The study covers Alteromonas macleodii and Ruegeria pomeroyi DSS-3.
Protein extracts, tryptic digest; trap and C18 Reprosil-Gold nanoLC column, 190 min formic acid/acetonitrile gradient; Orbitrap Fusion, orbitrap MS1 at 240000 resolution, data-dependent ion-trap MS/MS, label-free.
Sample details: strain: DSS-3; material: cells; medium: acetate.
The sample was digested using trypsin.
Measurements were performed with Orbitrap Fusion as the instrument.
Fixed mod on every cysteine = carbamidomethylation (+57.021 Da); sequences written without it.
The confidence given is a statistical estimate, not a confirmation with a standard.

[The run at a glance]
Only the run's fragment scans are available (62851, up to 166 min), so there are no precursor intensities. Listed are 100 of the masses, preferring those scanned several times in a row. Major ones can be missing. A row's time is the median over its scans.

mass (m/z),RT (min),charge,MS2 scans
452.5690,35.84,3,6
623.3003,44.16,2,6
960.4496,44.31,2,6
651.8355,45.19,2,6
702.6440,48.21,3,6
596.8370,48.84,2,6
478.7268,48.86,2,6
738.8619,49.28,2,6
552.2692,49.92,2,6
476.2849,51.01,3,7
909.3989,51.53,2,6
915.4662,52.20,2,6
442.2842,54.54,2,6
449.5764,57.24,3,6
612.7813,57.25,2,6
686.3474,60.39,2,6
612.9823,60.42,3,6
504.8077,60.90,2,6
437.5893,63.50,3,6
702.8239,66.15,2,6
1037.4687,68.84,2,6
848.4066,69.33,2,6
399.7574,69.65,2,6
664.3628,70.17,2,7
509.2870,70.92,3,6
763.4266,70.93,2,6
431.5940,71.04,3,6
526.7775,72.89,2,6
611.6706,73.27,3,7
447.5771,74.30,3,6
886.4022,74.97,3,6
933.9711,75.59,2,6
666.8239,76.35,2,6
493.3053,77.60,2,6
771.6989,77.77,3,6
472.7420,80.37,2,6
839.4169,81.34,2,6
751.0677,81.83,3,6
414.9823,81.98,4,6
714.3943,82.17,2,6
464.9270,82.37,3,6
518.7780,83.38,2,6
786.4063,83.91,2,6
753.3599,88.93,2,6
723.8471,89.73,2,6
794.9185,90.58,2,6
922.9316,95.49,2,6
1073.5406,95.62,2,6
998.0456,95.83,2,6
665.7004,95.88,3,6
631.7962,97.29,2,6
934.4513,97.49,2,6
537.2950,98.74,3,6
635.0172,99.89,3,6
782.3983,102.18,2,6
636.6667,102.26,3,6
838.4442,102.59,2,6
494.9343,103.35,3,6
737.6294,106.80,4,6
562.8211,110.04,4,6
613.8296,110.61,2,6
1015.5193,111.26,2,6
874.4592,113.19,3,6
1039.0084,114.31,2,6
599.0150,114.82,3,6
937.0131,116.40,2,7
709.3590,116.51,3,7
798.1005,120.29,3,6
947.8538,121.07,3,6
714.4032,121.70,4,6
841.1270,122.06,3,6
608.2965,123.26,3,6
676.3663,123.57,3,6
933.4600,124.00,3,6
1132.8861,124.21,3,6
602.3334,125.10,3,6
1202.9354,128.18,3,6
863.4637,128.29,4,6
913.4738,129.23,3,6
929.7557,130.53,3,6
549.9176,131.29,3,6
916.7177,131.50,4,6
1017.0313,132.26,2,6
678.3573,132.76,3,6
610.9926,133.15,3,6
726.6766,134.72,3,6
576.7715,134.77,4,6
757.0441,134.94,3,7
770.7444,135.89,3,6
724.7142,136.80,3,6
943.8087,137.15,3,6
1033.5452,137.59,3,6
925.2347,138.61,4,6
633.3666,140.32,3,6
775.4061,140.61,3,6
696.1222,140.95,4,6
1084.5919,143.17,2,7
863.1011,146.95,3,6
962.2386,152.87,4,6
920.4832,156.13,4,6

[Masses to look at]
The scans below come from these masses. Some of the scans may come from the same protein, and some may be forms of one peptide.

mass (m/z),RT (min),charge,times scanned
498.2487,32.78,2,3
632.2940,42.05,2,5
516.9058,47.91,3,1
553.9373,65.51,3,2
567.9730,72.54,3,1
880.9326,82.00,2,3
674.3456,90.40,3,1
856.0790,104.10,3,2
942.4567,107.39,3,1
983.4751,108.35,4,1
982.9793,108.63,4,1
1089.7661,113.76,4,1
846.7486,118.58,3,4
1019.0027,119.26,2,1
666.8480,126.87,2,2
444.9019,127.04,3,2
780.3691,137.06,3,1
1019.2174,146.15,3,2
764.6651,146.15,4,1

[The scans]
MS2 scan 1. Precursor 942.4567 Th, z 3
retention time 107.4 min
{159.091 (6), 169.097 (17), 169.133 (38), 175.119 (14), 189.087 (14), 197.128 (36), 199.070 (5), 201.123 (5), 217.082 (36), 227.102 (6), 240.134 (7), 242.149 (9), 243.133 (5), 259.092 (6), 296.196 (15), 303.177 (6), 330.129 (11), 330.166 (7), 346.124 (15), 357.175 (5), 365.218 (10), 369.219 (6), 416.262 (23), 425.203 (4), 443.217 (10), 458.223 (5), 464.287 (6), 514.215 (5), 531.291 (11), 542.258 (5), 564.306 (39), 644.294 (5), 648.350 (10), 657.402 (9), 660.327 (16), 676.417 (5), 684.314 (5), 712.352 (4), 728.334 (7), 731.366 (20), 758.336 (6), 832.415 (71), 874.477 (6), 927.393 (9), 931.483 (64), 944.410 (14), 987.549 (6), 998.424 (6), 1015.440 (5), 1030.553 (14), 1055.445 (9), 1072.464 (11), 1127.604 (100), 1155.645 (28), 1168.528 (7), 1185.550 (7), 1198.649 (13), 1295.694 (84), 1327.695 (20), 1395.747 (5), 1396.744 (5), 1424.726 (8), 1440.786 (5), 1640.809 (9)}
Proposed peptide: SELQDANWAGISEEPAPVVTAEDIQR [very high, 99%]
Identified fragments: y1 = 175.119 | y2 = 303.177 | y3 = 416.262 | y4 = 531.291 | y5 = 660.327 | y6 = 731.366 | y7 = 832.415 | y8 = 931.483 | y9 = 1030.553 | y10 = 1127.604 | y10²⁺ = 564.306 | y11 = 1198.649 | y12 = 1295.694 | y12²⁺ = 648.350 | y13 = 1424.726 | y15 = 1640.809 | b2 = 217.082 | b3 = 330.166 | b4 = 458.223 | b6 = 644.294 | b7 = 758.336 | b8 = 944.410 | b9 = 1015.440 | b10 = 1072.464 | b11 = 1185.550 | b2-H2O = 199.070 | b8-NH3 = 927.393 | b9-NH3 = 998.424 | b10-NH3 = 1055.445 | b11-NH3 = 1168.528 | a2 = 189.087 | int(PA) = 169.097 | int(PV-CO) = 169.133 | int(PV) = 197.128 | int(IS) = 201.123 | int(EP) = 227.102 | int(LQ) = 242.149 | int(EL) = 243.133 | int(EE) = 259.092 | int(PVV) = 296.196 | int(SEE) = 346.124 | int(LQD) = 357.175 | int(PAPV) = 365.218 | int(PAPVV) = 464.287 | imm W = 159.091

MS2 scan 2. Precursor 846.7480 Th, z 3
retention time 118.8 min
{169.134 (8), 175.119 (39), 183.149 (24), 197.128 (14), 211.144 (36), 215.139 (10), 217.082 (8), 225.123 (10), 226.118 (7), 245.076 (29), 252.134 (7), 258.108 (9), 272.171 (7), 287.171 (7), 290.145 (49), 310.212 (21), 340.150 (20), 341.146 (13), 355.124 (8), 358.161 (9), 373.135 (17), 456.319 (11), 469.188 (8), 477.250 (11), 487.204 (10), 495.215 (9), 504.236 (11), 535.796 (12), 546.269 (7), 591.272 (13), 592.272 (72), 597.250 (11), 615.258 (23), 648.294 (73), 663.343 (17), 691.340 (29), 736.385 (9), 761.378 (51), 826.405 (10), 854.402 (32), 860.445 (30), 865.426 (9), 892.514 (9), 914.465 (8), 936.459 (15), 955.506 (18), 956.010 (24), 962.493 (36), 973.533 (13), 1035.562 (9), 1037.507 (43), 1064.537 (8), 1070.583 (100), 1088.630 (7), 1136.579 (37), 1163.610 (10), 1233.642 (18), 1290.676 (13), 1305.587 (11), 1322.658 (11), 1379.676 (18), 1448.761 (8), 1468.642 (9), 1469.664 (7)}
Proposed peptide: ELDEQPPGPQDVYPLVLGSVDDR [very high, 99%]
Identified fragments: y1 = 175.119 | y2 = 290.145 | y4 = 504.236 | y5 = 591.272 | y6 = 648.294 | y7 = 761.378 | y8 = 860.445 | y9 = 973.533 | y10 = 1070.583 | y10²⁺ = 535.796 | y11 = 1233.642 | y18²⁺ = 962.493 | b3 = 358.161 | b4 = 487.204 | b5 = 615.258 | b12 = 1305.587 | b13 = 1468.642 | b2-H2O = 225.123 | b3-H2O = 340.150 | b4-H2O = 469.188 | b5-H2O = 597.250 | a2 = 215.139 | int(PL-CO) = 183.149 | int(PL) = 211.144 | int(DE-CO) = 217.082 | int(QP) = 226.118 | int(DE) = 245.076 | int(PPG) = 252.134 | int(EQ) = 258.108 | int(PLV) = 310.212 | int(PQD) = 341.146 | int(DEQ-H2O) = 355.124 | int(DEQ) = 373.135 | int(PGPQD) = 495.215 | int(PPGPQD) = 592.272
Probable second peptide in the scan: GSGLGWVTAEYGMLPR, 2+, precursor 847.42. Ions: y2 = 272.171 | y6 = 736.385 | y7 = 865.426 | y8 = 936.459 | y9 = 1037.507 | y10 = 1136.579 | y11 = 1322.658 | y12 = 1379.676

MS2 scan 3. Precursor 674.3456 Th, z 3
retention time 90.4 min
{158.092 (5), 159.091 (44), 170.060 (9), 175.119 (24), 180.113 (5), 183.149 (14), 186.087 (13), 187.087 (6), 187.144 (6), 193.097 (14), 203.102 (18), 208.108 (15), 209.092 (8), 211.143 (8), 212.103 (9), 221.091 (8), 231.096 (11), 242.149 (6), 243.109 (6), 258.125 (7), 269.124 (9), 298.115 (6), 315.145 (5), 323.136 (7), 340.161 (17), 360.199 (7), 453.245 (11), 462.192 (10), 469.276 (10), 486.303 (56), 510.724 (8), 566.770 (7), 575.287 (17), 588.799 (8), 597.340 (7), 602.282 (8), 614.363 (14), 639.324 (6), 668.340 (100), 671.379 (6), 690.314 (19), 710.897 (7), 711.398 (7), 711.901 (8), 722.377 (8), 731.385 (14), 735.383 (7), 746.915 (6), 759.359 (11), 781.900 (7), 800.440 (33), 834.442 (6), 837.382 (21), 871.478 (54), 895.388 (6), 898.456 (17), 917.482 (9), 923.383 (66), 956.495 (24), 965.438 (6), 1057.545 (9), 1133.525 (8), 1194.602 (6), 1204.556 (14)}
Proposed peptide: QPEEDRANPLAWQPLTR [high, 90%]
Identified fragments: y1 = 175.119 | y4 = 486.303 | y5 = 614.363 | y6 = 800.440 | y7 = 871.478 | y12²⁺ = 711.901 | y15²⁺ = 898.456 | y1-NH3 = 158.092 | y4-NH3 = 469.276 | y5-NH3 = 597.340 | b2-H2O = 208.108 | b2-NH3 = 209.092 | b8-NH3 = 923.383 | b8-NH3²⁺ = 462.192 | b9-NH3²⁺ = 510.724 | b10-NH3 = 1133.525 | b10-H2O²⁺ = 566.770 | b11-NH3 = 1204.556 | b13-H2O²⁺ = 759.359 | parent-H2O³⁺ = 668.340 | int(PL-CO) = 183.149 | int(AN) = 186.087 | int(PL) = 211.143 | int(NP) = 212.103 | int(AW) = 258.125 | int(WQ) = 315.145 | imm W = 159.091
Probable second peptide in the scan: TEPNGAIWANQFDNTANR, 3+, precursor 673.65. Ions: b2 = 231.096 | y3 = 360.199 | y5 = 575.287 | y6 = 690.314 | y7 = 837.382 | y8 = 965.438

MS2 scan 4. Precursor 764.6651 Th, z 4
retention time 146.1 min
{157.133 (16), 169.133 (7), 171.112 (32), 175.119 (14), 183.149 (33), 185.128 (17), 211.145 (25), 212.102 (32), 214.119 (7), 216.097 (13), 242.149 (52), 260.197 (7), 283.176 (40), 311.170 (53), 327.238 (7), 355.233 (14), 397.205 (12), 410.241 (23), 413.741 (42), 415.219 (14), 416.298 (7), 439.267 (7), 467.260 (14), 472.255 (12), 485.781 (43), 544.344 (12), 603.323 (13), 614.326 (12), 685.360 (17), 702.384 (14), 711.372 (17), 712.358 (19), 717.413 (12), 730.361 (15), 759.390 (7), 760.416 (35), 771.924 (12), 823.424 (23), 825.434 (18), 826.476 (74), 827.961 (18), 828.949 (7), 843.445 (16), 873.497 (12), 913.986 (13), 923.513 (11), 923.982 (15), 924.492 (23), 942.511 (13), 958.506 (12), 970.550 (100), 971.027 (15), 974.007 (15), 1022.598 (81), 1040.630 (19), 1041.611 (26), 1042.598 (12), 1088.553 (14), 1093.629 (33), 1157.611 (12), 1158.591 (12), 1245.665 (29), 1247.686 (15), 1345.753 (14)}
Proposed peptide: LAETLDSIVSQIMPGGVVGFAPLSEANVLK [high, 90%]
Identified fragments: y2 = 260.197 | y5 = 544.344 | y7 = 760.416 | y8 = 873.497 | y9 = 970.550 | y9²⁺ = 485.781 | y17²⁺ = 827.961 | b2 = 185.128 | b4 = 415.219 | b7 = 730.361 | b8 = 843.445 | b9 = 942.511 | b11 = 1157.611 | b4-H2O = 397.205 | b8-H2O = 825.434 | a2 = 157.133 | int(PGG) = 212.102 | int(GGV) = 214.119 | int(PGGV) = 311.170 | int(PGGVV) = 410.241 | int(PGGVVG) = 467.260
Probable second peptide in the scan: VAALLSGDVDFIAPVPPTDLKR, 3+, precursor 765.43. Ions: b2 = 171.112 | y1 = 175.119 | b3 = 242.149 | b4 = 355.233 | y3 = 416.298 | y7 = 826.476 | y9 = 1022.598 | y10 = 1093.629

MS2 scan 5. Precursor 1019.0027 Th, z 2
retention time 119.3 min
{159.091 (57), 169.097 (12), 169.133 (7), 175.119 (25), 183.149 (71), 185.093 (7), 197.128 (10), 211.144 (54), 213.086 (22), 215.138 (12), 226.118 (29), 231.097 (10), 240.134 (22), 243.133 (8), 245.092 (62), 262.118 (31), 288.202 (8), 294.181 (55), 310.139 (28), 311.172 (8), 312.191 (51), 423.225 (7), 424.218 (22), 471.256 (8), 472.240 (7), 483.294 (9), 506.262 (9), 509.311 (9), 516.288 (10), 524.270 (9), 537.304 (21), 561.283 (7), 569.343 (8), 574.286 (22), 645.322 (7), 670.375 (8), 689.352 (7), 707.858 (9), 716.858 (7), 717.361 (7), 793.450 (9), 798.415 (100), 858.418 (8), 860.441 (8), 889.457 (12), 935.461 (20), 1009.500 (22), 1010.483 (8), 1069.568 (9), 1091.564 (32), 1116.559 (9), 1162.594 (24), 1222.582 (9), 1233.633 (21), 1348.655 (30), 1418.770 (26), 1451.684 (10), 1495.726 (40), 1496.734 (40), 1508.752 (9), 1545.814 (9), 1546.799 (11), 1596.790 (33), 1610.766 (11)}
Proposed peptide: ETPLTFDAAGVHPPSAALWG [very high, 99%]
Identified fragments: y2 = 262.118 | y8 = 798.415 | y9 = 935.461 | y11 = 1091.564 | y12 = 1162.594 | y13 = 1233.633 | y14 = 1348.655 | y15 = 1495.726 | y16 = 1596.790 | b2 = 231.097 | b6 = 689.352 | b14²⁺ = 717.361 | b2-H2O = 213.086 | b3-H2O = 310.139 | b4-H2O = 423.225 | b5-H2O = 524.270 | parent-NH3²⁺ = 1010.483 | int(TPL-H2O) = 294.181 | int(TPL) = 312.191 | int(PPSAA) = 424.218 | int(PPSAAL) = 537.304 | int(PLTFD) = 574.286 | int(PLTFDA) = 645.322 | imm W = 159.091 | y15+i = 1496.734

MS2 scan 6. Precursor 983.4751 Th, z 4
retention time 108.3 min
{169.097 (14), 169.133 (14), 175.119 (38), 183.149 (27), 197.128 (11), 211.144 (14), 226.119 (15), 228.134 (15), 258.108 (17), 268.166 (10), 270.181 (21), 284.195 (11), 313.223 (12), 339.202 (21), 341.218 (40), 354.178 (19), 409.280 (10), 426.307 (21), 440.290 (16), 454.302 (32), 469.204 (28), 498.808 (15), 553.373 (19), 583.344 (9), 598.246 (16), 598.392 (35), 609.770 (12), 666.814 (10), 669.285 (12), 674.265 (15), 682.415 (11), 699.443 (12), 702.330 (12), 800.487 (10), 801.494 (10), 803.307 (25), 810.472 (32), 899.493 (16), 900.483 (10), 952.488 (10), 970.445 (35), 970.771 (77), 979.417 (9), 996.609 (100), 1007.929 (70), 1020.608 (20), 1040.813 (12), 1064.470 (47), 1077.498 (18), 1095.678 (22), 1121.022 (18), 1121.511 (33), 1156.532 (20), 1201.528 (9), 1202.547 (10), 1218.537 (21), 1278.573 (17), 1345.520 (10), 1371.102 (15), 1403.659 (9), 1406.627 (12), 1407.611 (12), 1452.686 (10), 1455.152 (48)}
Proposed peptide: LGVALVEQPLP(ox)AGQDDALIGMERPVPVCADESCHDR [moderate, 80%]; LGVALVEQP(ox)LPAGQDDALIGMERPVPVCADESCHDR [very low, 10%]
The fragments leave the site open.
Identified fragments (best match): y1 = 175.119 | y5 = 674.265 | y6 = 803.307 | y11 = 1345.520 | y16²⁺ = 979.417 | y17²⁺ = 1007.929 | y18²⁺ = 1064.470 | y19²⁺ = 1121.022 | y20²⁺ = 1156.532 | b3 = 270.181 | b4 = 341.218 | b5 = 454.302 | b6 = 553.373 | b7 = 682.415 | b8 = 810.472 | b10 = 1020.608 | a4 = 313.223 | a5 = 426.307 | int(GVA) = 228.134 | int(VAL) = 284.195 | int(QPL) = 339.202
Probable second peptide in the scan: AGPAEGTSYGNGGVLASCSIVPVTTPGLIAK, 3+, precursor 982.17. Ions: b3 = 226.119 | y6 = 598.392 | y7 = 699.443 | y8 = 800.487 | y10 = 996.609 | y11 = 1095.678 | b14 = 1218.537

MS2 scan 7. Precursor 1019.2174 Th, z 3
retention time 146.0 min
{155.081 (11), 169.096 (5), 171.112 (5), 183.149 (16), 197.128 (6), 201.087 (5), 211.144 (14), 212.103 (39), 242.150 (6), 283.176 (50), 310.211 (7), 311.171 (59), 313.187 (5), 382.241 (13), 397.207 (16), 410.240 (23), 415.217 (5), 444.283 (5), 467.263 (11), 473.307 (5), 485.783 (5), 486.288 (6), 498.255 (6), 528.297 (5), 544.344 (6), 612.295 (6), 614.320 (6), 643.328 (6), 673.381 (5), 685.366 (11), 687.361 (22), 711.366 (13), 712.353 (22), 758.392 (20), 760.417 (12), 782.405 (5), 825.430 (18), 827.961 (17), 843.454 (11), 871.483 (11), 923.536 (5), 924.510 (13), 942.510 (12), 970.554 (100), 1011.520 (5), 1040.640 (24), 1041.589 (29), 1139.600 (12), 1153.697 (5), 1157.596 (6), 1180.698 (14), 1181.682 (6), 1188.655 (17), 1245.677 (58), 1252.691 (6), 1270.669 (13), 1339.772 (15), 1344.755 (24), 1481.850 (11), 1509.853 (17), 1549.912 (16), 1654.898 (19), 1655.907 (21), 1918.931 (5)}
The same neutral mass as scan 4, at another charge and at about the same time. Shared peaks include that scan's b8, b9, b11, y5, y7, y9, y9²⁺ and y17²⁺.
Proposed peptide: LAETLDSIVSQIMPGGVVGFAPLSEANVLK [very high, 99%]
Identified fragments: y4 = 473.307 | y5 = 544.344 | y6 = 673.381 | y7 = 760.417 | y9 = 970.554 | y9²⁺ = 485.783 | y10 = 1041.589 | y11 = 1188.655 | y12 = 1245.677 | y13 = 1344.755 | y17 = 1654.898 | y17²⁺ = 827.961 | b4 = 415.217 | b5 = 528.297 | b6 = 643.328 | b8 = 843.454 | b9 = 942.510 | b11 = 1157.596 | b12 = 1270.669 | b4-H2O = 397.207 | b7-H2O = 712.353 | b8-H2O = 825.430 | b9-H2O = 924.510 | b10-H2O = 1011.520 | b11-H2O = 1139.600 | b12-H2O = 1252.691 | int(PG) = 155.081 | int(AP) = 169.096 | int(PL-CO) = 183.149 | int(AE) = 201.087 | int(PL) = 211.144 | int(PGG) = 212.103 | int(QI) = 242.150 | int(PGGV) = 311.171 | int(GGVV) = 313.187 | int(PGGVV) = 410.240 | int(PGGVVG) = 467.263 | int(PLSEA) = 498.255 | int(PLSEAN) = 612.295 | y9²⁺+i = 486.288 | y17+i = 1655.907

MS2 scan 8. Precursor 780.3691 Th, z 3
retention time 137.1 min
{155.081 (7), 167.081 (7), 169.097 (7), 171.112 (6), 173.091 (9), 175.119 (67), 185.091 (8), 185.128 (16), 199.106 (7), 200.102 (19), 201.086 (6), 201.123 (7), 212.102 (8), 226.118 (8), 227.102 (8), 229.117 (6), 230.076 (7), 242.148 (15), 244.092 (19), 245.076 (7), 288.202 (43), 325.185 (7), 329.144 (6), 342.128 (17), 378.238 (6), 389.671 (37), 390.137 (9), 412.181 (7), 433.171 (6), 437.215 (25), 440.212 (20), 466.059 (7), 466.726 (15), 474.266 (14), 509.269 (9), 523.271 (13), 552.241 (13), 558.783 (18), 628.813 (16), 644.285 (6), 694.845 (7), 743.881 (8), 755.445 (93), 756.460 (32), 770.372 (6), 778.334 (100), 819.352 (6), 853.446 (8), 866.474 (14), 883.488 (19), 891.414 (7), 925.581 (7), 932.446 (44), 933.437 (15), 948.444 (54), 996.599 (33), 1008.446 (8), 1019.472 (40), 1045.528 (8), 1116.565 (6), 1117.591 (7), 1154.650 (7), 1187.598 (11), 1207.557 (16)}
Proposed peptide: YGETLESVEAQIAGLPEDFDR [high, 90%]
Identified fragments: y1 = 175.119 | y3 = 437.215 | y4 = 552.241 | y6 = 778.334 | y6²⁺ = 389.671 | y7 = 891.414 | y8 = 948.444 | y9 = 1019.472 | b9 = 1008.446 | b11 = 1207.557 | b4-H2O = 433.171 | int(IAG) = 242.148 | int(EAQ) = 329.144 | int(PED) = 342.128

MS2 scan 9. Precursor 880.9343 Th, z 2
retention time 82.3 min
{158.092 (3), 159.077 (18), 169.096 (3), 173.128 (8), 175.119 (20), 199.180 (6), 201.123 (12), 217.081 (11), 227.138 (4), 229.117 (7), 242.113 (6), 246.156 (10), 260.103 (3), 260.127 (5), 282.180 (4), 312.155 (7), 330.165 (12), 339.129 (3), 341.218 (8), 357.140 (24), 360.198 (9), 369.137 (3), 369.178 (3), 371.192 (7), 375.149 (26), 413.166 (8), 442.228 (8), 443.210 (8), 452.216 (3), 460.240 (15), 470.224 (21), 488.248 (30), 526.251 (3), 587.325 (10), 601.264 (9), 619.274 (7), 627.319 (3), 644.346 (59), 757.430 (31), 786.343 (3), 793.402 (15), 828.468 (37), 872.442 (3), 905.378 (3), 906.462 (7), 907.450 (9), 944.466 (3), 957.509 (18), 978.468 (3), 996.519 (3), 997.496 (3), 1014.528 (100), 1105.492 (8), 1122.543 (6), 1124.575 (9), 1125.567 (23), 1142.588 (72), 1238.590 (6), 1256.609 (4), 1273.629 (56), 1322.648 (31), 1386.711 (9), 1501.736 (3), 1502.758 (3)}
Proposed peptide: SATDLMQGEALGVQNAR [very high, 99%]
Identified fragments: y1 = 175.119 | y2 = 246.156 | y3 = 360.198 | y5 = 587.325 | y6 = 644.346 | y7 = 757.430 | y8 = 828.468 | y9 = 957.509 | y10 = 1014.528 | y11 = 1142.588 | y13 = 1386.711 | y14 = 1501.736 | b2 = 159.077 | b3 = 260.127 | b4 = 375.149 | b6 = 619.274 | y1-NH3 = 158.092 | y6-NH3 = 627.319 | y10-H2O = 996.519 | y10-NH3 = 997.496 | y11-H2O = 1124.575 | y11-NH3 = 1125.567 | y12-NH3 = 1256.609 | b3-H2O = 242.113 | b4-H2O = 357.140 | b5-H2O = 470.224 | b6-H2O = 601.264 | b8-H2O = 786.343 | int(DL-CO) = 201.123 | int(TD) = 217.081 | int(DL) = 229.117 | int(TDL-H2O) = 312.155 | int(TDL) = 330.165 | int(ALGV) = 341.218 | int(GEAL) = 371.192

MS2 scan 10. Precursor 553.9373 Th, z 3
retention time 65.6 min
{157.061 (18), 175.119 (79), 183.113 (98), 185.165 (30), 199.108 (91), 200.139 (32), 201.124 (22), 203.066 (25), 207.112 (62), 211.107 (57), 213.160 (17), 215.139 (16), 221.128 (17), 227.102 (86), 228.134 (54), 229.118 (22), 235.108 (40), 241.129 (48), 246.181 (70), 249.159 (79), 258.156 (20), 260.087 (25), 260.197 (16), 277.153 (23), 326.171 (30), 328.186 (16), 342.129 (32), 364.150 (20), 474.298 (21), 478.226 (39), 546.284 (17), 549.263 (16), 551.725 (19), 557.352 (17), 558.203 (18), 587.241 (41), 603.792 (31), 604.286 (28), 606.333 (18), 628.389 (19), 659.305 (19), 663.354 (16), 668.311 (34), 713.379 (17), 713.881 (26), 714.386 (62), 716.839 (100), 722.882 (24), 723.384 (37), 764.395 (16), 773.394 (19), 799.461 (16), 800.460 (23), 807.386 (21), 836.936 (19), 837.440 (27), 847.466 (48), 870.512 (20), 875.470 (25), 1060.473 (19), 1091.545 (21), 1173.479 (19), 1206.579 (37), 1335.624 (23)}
Proposed peptide: LNPEDTDEMRQAIK [high, 90%]
Identified fragments: y2 = 260.197 | y7 = 875.470 | y9 = 1091.545 | y9²⁺ = 546.284 | y10 = 1206.579 | y10²⁺ = 603.792 | y11 = 1335.624 | y11²⁺ = 668.311 | y12²⁺ = 716.839 | y12³⁺ = 478.226 | b2 = 228.134 | y11-H2O²⁺ = 659.305 | b2-NH3 = 211.107 | a2 = 200.139 | int(PED) = 342.129 | int(PEDTD) = 558.203

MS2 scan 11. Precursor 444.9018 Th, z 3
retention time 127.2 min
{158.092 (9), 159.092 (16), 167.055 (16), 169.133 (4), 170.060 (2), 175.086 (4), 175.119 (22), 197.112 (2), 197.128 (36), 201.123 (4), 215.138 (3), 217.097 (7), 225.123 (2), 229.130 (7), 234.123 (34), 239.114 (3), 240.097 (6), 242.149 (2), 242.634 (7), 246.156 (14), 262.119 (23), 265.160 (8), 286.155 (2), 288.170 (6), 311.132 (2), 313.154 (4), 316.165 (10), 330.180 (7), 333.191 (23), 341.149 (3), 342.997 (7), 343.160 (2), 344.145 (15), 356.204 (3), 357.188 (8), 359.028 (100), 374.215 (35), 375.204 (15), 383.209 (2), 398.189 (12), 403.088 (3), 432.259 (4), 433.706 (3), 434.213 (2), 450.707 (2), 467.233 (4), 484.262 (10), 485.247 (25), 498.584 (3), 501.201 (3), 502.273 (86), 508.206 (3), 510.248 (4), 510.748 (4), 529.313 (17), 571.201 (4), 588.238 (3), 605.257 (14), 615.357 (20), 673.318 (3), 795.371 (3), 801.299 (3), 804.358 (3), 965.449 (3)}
Proposed peptide: NFIDDLLQQAR [very high, 99%]
Identified fragments: y1 = 175.119 | y2 = 246.156 | y3 = 374.215 | y4 = 502.273 | y5 = 615.357 | b2 = 262.119 | b3 = 375.204 | b5 = 605.257 | y1-NH3 = 158.092 | y2-NH3 = 229.130 | y3-H2O = 356.204 | y4-H2O = 484.262 | y4-NH3 = 485.247 | b3-H2O = 357.188 | a2 = 234.123 | int(LQ) = 242.149 | int(IDD) = 344.145

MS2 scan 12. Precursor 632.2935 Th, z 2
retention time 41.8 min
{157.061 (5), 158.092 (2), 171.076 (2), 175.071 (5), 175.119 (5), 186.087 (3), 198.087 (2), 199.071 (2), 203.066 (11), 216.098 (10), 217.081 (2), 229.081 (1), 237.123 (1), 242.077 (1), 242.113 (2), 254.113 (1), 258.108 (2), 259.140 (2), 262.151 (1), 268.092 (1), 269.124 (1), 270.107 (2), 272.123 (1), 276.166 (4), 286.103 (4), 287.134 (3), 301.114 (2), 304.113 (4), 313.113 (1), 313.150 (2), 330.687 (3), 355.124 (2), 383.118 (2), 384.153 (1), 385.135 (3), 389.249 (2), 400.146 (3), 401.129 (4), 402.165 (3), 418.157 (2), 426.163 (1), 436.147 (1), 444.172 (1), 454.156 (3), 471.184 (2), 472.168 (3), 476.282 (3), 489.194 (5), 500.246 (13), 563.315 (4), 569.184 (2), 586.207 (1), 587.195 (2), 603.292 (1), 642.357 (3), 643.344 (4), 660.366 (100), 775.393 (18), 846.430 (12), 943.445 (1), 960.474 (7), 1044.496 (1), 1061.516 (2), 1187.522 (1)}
Proposed peptide: SDTNADPSSITR [very high, 99%]
Identified fragments: y1 = 175.119 | y2 = 276.166 | y3 = 389.249 | y4 = 476.282 | y5 = 563.315 | y6 = 660.366 | y6²⁺ = 330.687 | y7 = 775.393 | y8 = 846.430 | y9 = 960.474 | y10 = 1061.516 | b2 = 203.066 | b3 = 304.113 | b4 = 418.157 | b5 = 489.194 | y1-NH3 = 158.092 | y2-NH3 = 259.140 | y6-H2O = 642.357 | y6-NH3 = 643.344 | y9-NH3 = 943.445 | y10-NH3 = 1044.496 | b3-H2O = 286.103 | b4-H2O = 400.146 | b4-NH3 = 401.129 | b5-H2O = 471.184 | b5-NH3 = 472.168 | b6-H2O = 586.207 | b6-NH3 = 587.195 | a2 = 175.071 | int(NA) = 186.087 | int(TN-H2O) = 198.087 | int(DT-H2O) = 199.071 | int(TN) = 216.098 | int(DT) = 217.081 | int(PSS-H2O) = 254.113 | int(TNA-H2O) = 269.124 | int(PSS) = 272.123 | int(TNA) = 287.134 | int(NAD) = 301.114

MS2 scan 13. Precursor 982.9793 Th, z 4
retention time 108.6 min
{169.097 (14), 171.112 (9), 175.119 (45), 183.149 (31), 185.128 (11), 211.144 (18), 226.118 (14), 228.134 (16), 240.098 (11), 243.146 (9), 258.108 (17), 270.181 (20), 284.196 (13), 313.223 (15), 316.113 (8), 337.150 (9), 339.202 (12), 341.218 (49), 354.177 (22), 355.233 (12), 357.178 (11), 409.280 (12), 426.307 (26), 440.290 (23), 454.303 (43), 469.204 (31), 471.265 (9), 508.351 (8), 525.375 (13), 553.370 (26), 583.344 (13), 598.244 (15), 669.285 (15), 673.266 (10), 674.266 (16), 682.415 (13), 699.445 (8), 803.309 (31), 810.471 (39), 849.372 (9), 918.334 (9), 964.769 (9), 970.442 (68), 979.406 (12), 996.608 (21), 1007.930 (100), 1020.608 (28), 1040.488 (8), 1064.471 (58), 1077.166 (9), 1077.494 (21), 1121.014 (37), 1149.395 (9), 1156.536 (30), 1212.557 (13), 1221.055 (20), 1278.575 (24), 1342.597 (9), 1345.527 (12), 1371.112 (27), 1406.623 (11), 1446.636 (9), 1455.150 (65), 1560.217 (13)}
Proposed peptide: LGVALVEQPLPAGQDEALIGMERPVPVCADESCHDR [very high, 99%]
Identified fragments: y1 = 175.119 | y5 = 674.266 | y6 = 803.309 | y7 = 918.334 | y9 = 1149.395 | y11 = 1345.527 | y11²⁺ = 673.266 | y14²⁺ = 849.372 | y17²⁺ = 1007.930 | y18²⁺ = 1064.471 | y19²⁺ = 1121.014 | y20²⁺ = 1156.536 | y21²⁺ = 1221.055 | y22²⁺ = 1278.575 | y23²⁺ = 1342.597 | y24²⁺ = 1371.112 | y25²⁺ = 1406.623 | y26²⁺ = 1455.150 | y26³⁺ = 970.442 | y28²⁺ = 1560.217 | y28³⁺ = 1040.488 | b2 = 171.112 | b3 = 270.181 | b4 = 341.218 | b5 = 454.303 | b6 = 553.370 | b7 = 682.415 | b8 = 810.471 | b10 = 1020.608 | y26-NH3²⁺ = 1446.636 | a4 = 313.223 | a5 = 426.307 | a6 = 525.375 | int(PA) = 169.097 | int(PL-CO) = 183.149 | int(AL) = 185.128 | int(PL) = 211.144 | int(QP) = 226.118 | int(GVA) = 228.134 | int(EQ-H2O) = 240.098 | int(EQ) = 258.108 | int(VAL) = 284.196 | int(DEA) = 316.113 | int(QPL) = 339.202 | int(PAGQ) = 354.177 | int(ALIG) = 355.233 | int(VEQ) = 357.178 | int(PAGQD) = 469.204 | int(PAGQDE) = 598.244

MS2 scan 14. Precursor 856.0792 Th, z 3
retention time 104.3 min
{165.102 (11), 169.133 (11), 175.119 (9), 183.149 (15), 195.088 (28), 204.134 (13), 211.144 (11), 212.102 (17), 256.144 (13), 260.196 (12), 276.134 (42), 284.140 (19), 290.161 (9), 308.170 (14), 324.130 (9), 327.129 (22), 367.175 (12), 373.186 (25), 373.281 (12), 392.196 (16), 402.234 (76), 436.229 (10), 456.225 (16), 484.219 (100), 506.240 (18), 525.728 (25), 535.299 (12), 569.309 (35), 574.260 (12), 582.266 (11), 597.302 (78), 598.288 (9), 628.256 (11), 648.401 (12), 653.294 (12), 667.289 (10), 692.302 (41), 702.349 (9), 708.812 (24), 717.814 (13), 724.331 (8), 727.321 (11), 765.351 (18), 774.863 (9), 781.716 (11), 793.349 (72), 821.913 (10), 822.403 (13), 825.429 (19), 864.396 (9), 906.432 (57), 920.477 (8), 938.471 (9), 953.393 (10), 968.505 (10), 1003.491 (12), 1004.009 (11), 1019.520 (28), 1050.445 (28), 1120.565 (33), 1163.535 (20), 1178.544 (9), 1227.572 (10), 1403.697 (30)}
Proposed peptide: IPNDTAEVHGEPWTIITGENGMGK [high, 90%]
Identified fragments: y2 = 204.134 | y4 = 392.196 | y5 = 506.240 | y7 = 692.302 | y8 = 793.349 | y9 = 906.432 | y10 = 1019.520 | y11 = 1120.565 | y13 = 1403.697 | y13²⁺ = 702.349 | y22²⁺ = 1178.544 | b2 = 211.144 | b11 = 1163.535 | b11²⁺ = 582.266 | b8-H2O = 822.403 | b14-H2O²⁺ = 765.351 | a2 = 183.149 | int(HGE) = 324.130 | int(PND) = 327.129 | int(PNDTAE) = 628.256
Probable second peptide in the scan: HGIQVLSPQVGDRFDPQMHEAMFEAPVPGTK, 4+, precursor 855.42. Ions: b2 = 195.088 | b3 = 308.170 | y4 = 402.234 | b4 = 436.229 | b5 = 535.299

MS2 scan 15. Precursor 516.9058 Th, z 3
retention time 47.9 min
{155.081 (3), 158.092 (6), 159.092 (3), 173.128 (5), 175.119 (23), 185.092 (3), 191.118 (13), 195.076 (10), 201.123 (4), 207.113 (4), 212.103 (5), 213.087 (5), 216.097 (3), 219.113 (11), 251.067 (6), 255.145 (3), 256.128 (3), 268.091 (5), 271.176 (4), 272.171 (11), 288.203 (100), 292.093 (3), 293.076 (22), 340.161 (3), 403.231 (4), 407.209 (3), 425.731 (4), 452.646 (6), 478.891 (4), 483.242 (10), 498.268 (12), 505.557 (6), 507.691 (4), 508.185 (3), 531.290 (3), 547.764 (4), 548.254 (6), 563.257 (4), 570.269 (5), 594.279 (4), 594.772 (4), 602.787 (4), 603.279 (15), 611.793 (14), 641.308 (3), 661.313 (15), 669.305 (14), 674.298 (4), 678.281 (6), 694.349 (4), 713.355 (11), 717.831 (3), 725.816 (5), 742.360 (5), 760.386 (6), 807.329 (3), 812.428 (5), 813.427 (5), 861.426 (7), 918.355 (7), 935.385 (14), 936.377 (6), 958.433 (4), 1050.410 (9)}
Proposed peptide: NPDQEDRYQDLR [very high, 99%]
Identified fragments: y1 = 175.119 | y2 = 288.203 | y3 = 403.231 | y4 = 531.290 | y5 = 694.349 | y6²⁺ = 425.731 | y7²⁺ = 483.242 | y8²⁺ = 547.764 | y9²⁺ = 611.793 | y10²⁺ = 669.305 | y11²⁺ = 717.831 | y11³⁺ = 478.891 | b2 = 212.103 | y1-NH3 = 158.092 | y2-NH3 = 271.176 | y9-H2O²⁺ = 602.787 | y9-NH3²⁺ = 603.279 | b2-NH3 = 195.076 | int(PD-CO) = 185.092 | int(PD) = 213.087 | int(DRYQ) = 563.257

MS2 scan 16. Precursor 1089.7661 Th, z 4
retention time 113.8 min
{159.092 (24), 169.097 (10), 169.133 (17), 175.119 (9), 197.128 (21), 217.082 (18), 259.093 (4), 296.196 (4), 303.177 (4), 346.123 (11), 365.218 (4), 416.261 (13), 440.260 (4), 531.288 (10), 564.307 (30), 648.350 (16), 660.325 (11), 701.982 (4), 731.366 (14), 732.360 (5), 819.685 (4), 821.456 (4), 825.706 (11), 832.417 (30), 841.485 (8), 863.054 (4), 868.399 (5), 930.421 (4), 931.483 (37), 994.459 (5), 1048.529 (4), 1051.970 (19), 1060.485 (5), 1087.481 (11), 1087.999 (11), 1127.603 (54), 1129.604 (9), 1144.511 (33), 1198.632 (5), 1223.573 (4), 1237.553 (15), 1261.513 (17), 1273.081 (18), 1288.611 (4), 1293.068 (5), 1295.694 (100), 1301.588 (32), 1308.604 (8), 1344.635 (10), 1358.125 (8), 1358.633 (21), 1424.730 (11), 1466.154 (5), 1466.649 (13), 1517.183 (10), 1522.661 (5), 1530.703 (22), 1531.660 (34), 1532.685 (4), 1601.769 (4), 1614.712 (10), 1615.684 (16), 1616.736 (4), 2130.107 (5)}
Proposed peptide: NPDQEDRYQDLRSELQDANWAGISEEPAPVVTAEDIQR with an M+1 precursor [very high, 99%]
Identified fragments: y1 = 175.119 | y2 = 303.177 | y3 = 416.261 | y4 = 531.288 | y5 = 660.325 | y6 = 731.366 | y7 = 832.417 | y8 = 931.483 | y10 = 1127.603 | y10²⁺ = 564.307 | y11 = 1198.632 | y12 = 1295.694 | y12²⁺ = 648.350 | y13 = 1424.730 | b10 = 1261.513 | b12 = 1530.703 | b15²⁺ = 930.421 | b16²⁺ = 994.459 | b17²⁺ = 1051.970 | b18²⁺ = 1087.481 | b19²⁺ = 1144.511 | b20²⁺ = 1237.553 | b21²⁺ = 1273.081 | b22²⁺ = 1301.588 | b23²⁺ = 1358.125 | b25²⁺ = 1466.154 | b28²⁺ = 1614.712 | b22-NH3²⁺ = 1293.068 | int(PA) = 169.097 | int(PV-CO) = 169.133 | int(PV) = 197.128 | int(SE) = 217.082 | int(EE) = 259.093 | int(PVV) = 296.196 | int(SEE) = 346.123 | int(PAPV) = 365.218 | imm W = 159.092 | b23²⁺+i = 1358.633 | b25²⁺+i = 1466.649

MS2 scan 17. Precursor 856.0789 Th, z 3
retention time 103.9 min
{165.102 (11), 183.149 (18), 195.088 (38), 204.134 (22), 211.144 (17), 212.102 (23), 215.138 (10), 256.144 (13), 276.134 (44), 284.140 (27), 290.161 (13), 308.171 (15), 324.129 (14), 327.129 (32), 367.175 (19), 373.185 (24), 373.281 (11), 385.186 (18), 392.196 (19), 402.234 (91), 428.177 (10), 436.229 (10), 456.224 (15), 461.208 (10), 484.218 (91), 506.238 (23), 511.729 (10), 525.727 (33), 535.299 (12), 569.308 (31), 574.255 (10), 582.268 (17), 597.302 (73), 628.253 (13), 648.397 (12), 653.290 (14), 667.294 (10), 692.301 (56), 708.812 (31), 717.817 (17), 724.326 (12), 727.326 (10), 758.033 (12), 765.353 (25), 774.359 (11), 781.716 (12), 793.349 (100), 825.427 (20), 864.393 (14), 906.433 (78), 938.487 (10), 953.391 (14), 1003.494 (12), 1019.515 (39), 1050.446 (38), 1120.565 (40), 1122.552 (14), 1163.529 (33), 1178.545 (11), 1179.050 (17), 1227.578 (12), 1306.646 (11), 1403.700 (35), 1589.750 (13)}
Same precursor as scan 14 and at about the same time. The peaks in common include that scan's y5, y7, y8, y9, y10, y11, y13 and y22²⁺.
Proposed peptide: IPNDTAEVHGEPWTIITGENGMGK [very high, 99%]
Identified fragments: y2 = 204.134 | y4 = 392.196 | y5 = 506.238 | y7 = 692.301 | y8 = 793.349 | y9 = 906.433 | y10 = 1019.515 | y11 = 1120.565 | y12 = 1306.646 | y13 = 1403.700 | y15 = 1589.750 | y22²⁺ = 1178.545 | b2 = 211.144 | b11 = 1163.529 | b11²⁺ = 582.268 | b14²⁺ = 774.359 | b14-H2O²⁺ = 765.353 | a2 = 183.149 | int(HGE) = 324.129 | int(PND) = 327.129 | int(PWT-H2O) = 367.175 | int(PWT) = 385.186 | int(PNDT) = 428.177 | int(PNDTAE) = 628.253 | y22²⁺+i = 1179.050
Probable second peptide in the scan: HGIQVLSPQVGDRFDPQMHEAMFEAPVPGTK, 4+, precursor 855.42. Ions: b2 = 195.088 | b3 = 308.171 | y4 = 402.234 | b4 = 436.229 | b5 = 535.299

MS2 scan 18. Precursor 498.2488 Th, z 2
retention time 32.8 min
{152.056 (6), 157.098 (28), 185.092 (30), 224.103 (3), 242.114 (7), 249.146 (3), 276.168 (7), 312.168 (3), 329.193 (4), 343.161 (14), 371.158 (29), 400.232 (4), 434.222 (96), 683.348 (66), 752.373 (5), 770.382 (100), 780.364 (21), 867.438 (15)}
Proposed peptide: GAPSGEPAGPR [very high, 99%]
Identified fragments: y3 = 329.193 | y4 = 400.232 | y5²⁺ = 249.146 | y7 = 683.348 | y8 = 770.382 | y9 = 867.438 | y9²⁺ = 434.222 | y3-NH3 = 312.168 | y8-H2O = 752.373 | int(PS-CO) = 157.098 | int(PS) = 185.092 | int(PSG-H2O) = 224.103 | int(PSG) = 242.114 | int(PSGE) = 371.158

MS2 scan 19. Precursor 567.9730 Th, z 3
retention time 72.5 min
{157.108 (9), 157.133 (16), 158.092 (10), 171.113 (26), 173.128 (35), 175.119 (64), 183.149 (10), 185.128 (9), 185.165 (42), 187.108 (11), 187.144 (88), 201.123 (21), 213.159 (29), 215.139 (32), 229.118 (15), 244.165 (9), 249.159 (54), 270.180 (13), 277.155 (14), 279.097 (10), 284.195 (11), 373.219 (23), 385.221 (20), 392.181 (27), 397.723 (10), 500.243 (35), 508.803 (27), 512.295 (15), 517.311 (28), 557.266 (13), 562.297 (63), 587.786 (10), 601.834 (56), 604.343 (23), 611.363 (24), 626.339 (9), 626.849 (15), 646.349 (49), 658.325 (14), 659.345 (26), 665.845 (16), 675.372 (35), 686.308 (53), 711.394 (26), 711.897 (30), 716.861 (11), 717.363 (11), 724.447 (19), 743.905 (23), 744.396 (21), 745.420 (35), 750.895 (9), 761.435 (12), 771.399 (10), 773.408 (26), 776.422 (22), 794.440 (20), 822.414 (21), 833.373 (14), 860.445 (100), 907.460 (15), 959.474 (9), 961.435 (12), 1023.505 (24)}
Proposed peptide: RIDDGEFQLVRPTR [very high, 99%]
Identified fragments: y1 = 175.119 | y3 = 373.219 | y8²⁺ = 508.803 | y10²⁺ = 601.834 | y11²⁺ = 659.345 | y12²⁺ = 716.861 | y13²⁺ = 773.408 | b3 = 385.221 | b4 = 500.243 | b5 = 557.266 | b6 = 686.308 | b7 = 833.373 | b8 = 961.435 | y1-H2O = 157.108 | y1-NH3 = 158.092 | y4-NH3 = 512.295 | y5-NH3 = 611.363 | y6-NH3 = 724.447 | parent-NH3³⁺ = 562.297 | y12²⁺+i = 717.363
Probable second peptide in the scan: LYDVEGTIAR, 2+, precursor 568.80. Ions: b2 = 277.155 | b3 = 392.181 | y5 = 517.311 | y6 = 646.349 | y7 = 745.420 | y8 = 860.445 | y9 = 1023.505

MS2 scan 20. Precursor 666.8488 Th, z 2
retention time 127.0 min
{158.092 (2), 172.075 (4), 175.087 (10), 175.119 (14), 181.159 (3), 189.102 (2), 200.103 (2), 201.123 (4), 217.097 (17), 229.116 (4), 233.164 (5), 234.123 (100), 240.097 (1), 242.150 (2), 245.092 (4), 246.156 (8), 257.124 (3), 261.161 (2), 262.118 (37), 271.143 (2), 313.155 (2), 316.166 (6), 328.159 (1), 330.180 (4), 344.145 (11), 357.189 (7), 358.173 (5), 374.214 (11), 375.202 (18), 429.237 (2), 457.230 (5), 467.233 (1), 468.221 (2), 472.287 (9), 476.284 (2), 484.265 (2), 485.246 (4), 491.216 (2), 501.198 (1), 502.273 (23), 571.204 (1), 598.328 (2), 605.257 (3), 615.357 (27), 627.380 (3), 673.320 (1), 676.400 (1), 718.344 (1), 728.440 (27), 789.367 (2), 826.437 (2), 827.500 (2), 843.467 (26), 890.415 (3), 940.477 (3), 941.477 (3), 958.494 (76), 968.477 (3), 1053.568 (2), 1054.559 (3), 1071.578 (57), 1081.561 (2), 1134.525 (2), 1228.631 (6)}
Same neutral mass as scan 11, at another charge and at about the same time. Shared peaks include that scan's b2, b3, b5, y1, y2, y3, y4 and y5.
Proposed peptide: NFIDDLLQQAR [very high, 99%]
Identified fragments: y1 = 175.119 | y2 = 246.156 | y3 = 374.214 | y4 = 502.273 | y5 = 615.357 | y6 = 728.440 | y7 = 843.467 | y8 = 958.494 | y9 = 1071.578 | b2 = 262.118 | b3 = 375.202 | b5 = 605.257 | b6 = 718.344 | y1-NH3 = 158.092 | y4-H2O = 484.265 | y4-NH3 = 485.246 | y5-NH3 = 598.328 | y7-NH3 = 826.437 | y8-H2O = 940.477 | y9-H2O = 1053.568 | y9-NH3 = 1054.559 | b2-NH3 = 245.092 | b3-H2O = 357.189 | b3-NH3 = 358.173 | b8-H2O = 941.477 | a2 = 234.123 | int(QA) = 200.103 | int(ID-CO) = 201.123 | int(ID) = 229.116 | int(FI-CO) = 233.164 | int(LQ) = 242.150 | int(QQ) = 257.124 | int(FI) = 261.161 | int(QQA) = 328.159 | int(IDD) = 344.145 | int(IDDL) = 457.230 | int(FIDD) = 491.216

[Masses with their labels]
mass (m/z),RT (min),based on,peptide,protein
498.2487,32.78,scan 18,GAPSGEPAGPR,AAA+ ATPase domain-containing protein (Q5LLA2)
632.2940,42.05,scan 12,SDTNADPSSITR,AAA+ ATPase domain-containing protein (Q5LLA2)
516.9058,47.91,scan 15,NPDQEDRYQDLR,AAA+ ATPase domain-containing protein (Q5LLA2)
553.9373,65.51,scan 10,LNPEDTDEMRQAIK,AAA+ ATPase domain-containing protein (Q5LLA2)
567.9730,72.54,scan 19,RIDDGEFQLVRPTR,AAA+ ATPase domain-containing protein (Q5LLA2)
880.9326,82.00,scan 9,SATDLMQGEALGVQNAR,AAA+ ATPase domain-containing protein (Q5LLA2)
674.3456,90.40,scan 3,QPEEDRANPLAWQPLTR,AAA+ ATPase domain-containing protein (Q5LLA2)
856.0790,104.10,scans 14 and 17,IPNDTAEVHGEPWTIITGENGMGK,AAA+ ATPase domain-containing protein (Q5LLA2)
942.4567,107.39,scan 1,SELQDANWAGISEEPAPVVTAEDIQR,AAA+ ATPase domain-containing protein (Q5LLA2)
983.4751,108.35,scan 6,LGVALVEQPLP(ox)AGQDDALIGMERPVPVCADESCHDR (site uncertain),a variant or close relative of Dipeptide epimerase (Q5LMF7)
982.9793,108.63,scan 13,LGVALVEQPLPAGQDEALIGMERPVPVCADESCHDR,Dipeptide epimerase (Q5LMF7)
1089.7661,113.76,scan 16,NPDQEDRYQDLRSELQDANWAGISEEPAPVVTAEDIQR with an M+1 precursor,AAA+ ATPase domain-containing protein (Q5LLA2)
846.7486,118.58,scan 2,ELDEQPPGPQDVYPLVLGSVDDR,AAA+ ATPase domain-containing protein (Q5LLA2)
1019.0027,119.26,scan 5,ETPLTFDAAGVHPPSAALWG,Dipeptide epimerase (Q5LMF7)
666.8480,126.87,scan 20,NFIDDLLQQAR,AAA+ ATPase domain-containing protein (Q5LLA2)
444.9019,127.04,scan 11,NFIDDLLQQAR,AAA+ ATPase domain-containing protein (Q5LLA2)
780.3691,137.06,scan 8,YGETLESVEAQIAGLPEDFDR,Dipeptide epimerase (Q5LMF7)
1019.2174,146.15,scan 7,LAETLDSIVSQIMPGGVVGFAPLSEANVLK,AAA+ ATPase domain-containing protein (Q5LLA2)
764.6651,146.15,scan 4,LAETLDSIVSQIMPGGVVGFAPLSEANVLK,AAA+ ATPase domain-containing protein (Q5LLA2)

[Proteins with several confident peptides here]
- Scans 1, 2, 3, 4, 7, 9, 10, 11, 12, 14, 15, 16, 17, 18, 19 and 20: 13 peptides of AAA+ ATPase domain-containing protein (SPOA0124, Q5LLA2). These scans cover residues 167-178, 406-419, 536-546, 553-569, 590-613, 692-725, 750-779, 887-900, 906-922 and 943-980 of its 986 residues.
- Scans 5, 6, 8 and 13: 4 peptides of Dipeptide epimerase (SPO3606, Q5LMF7) or of its close relatives.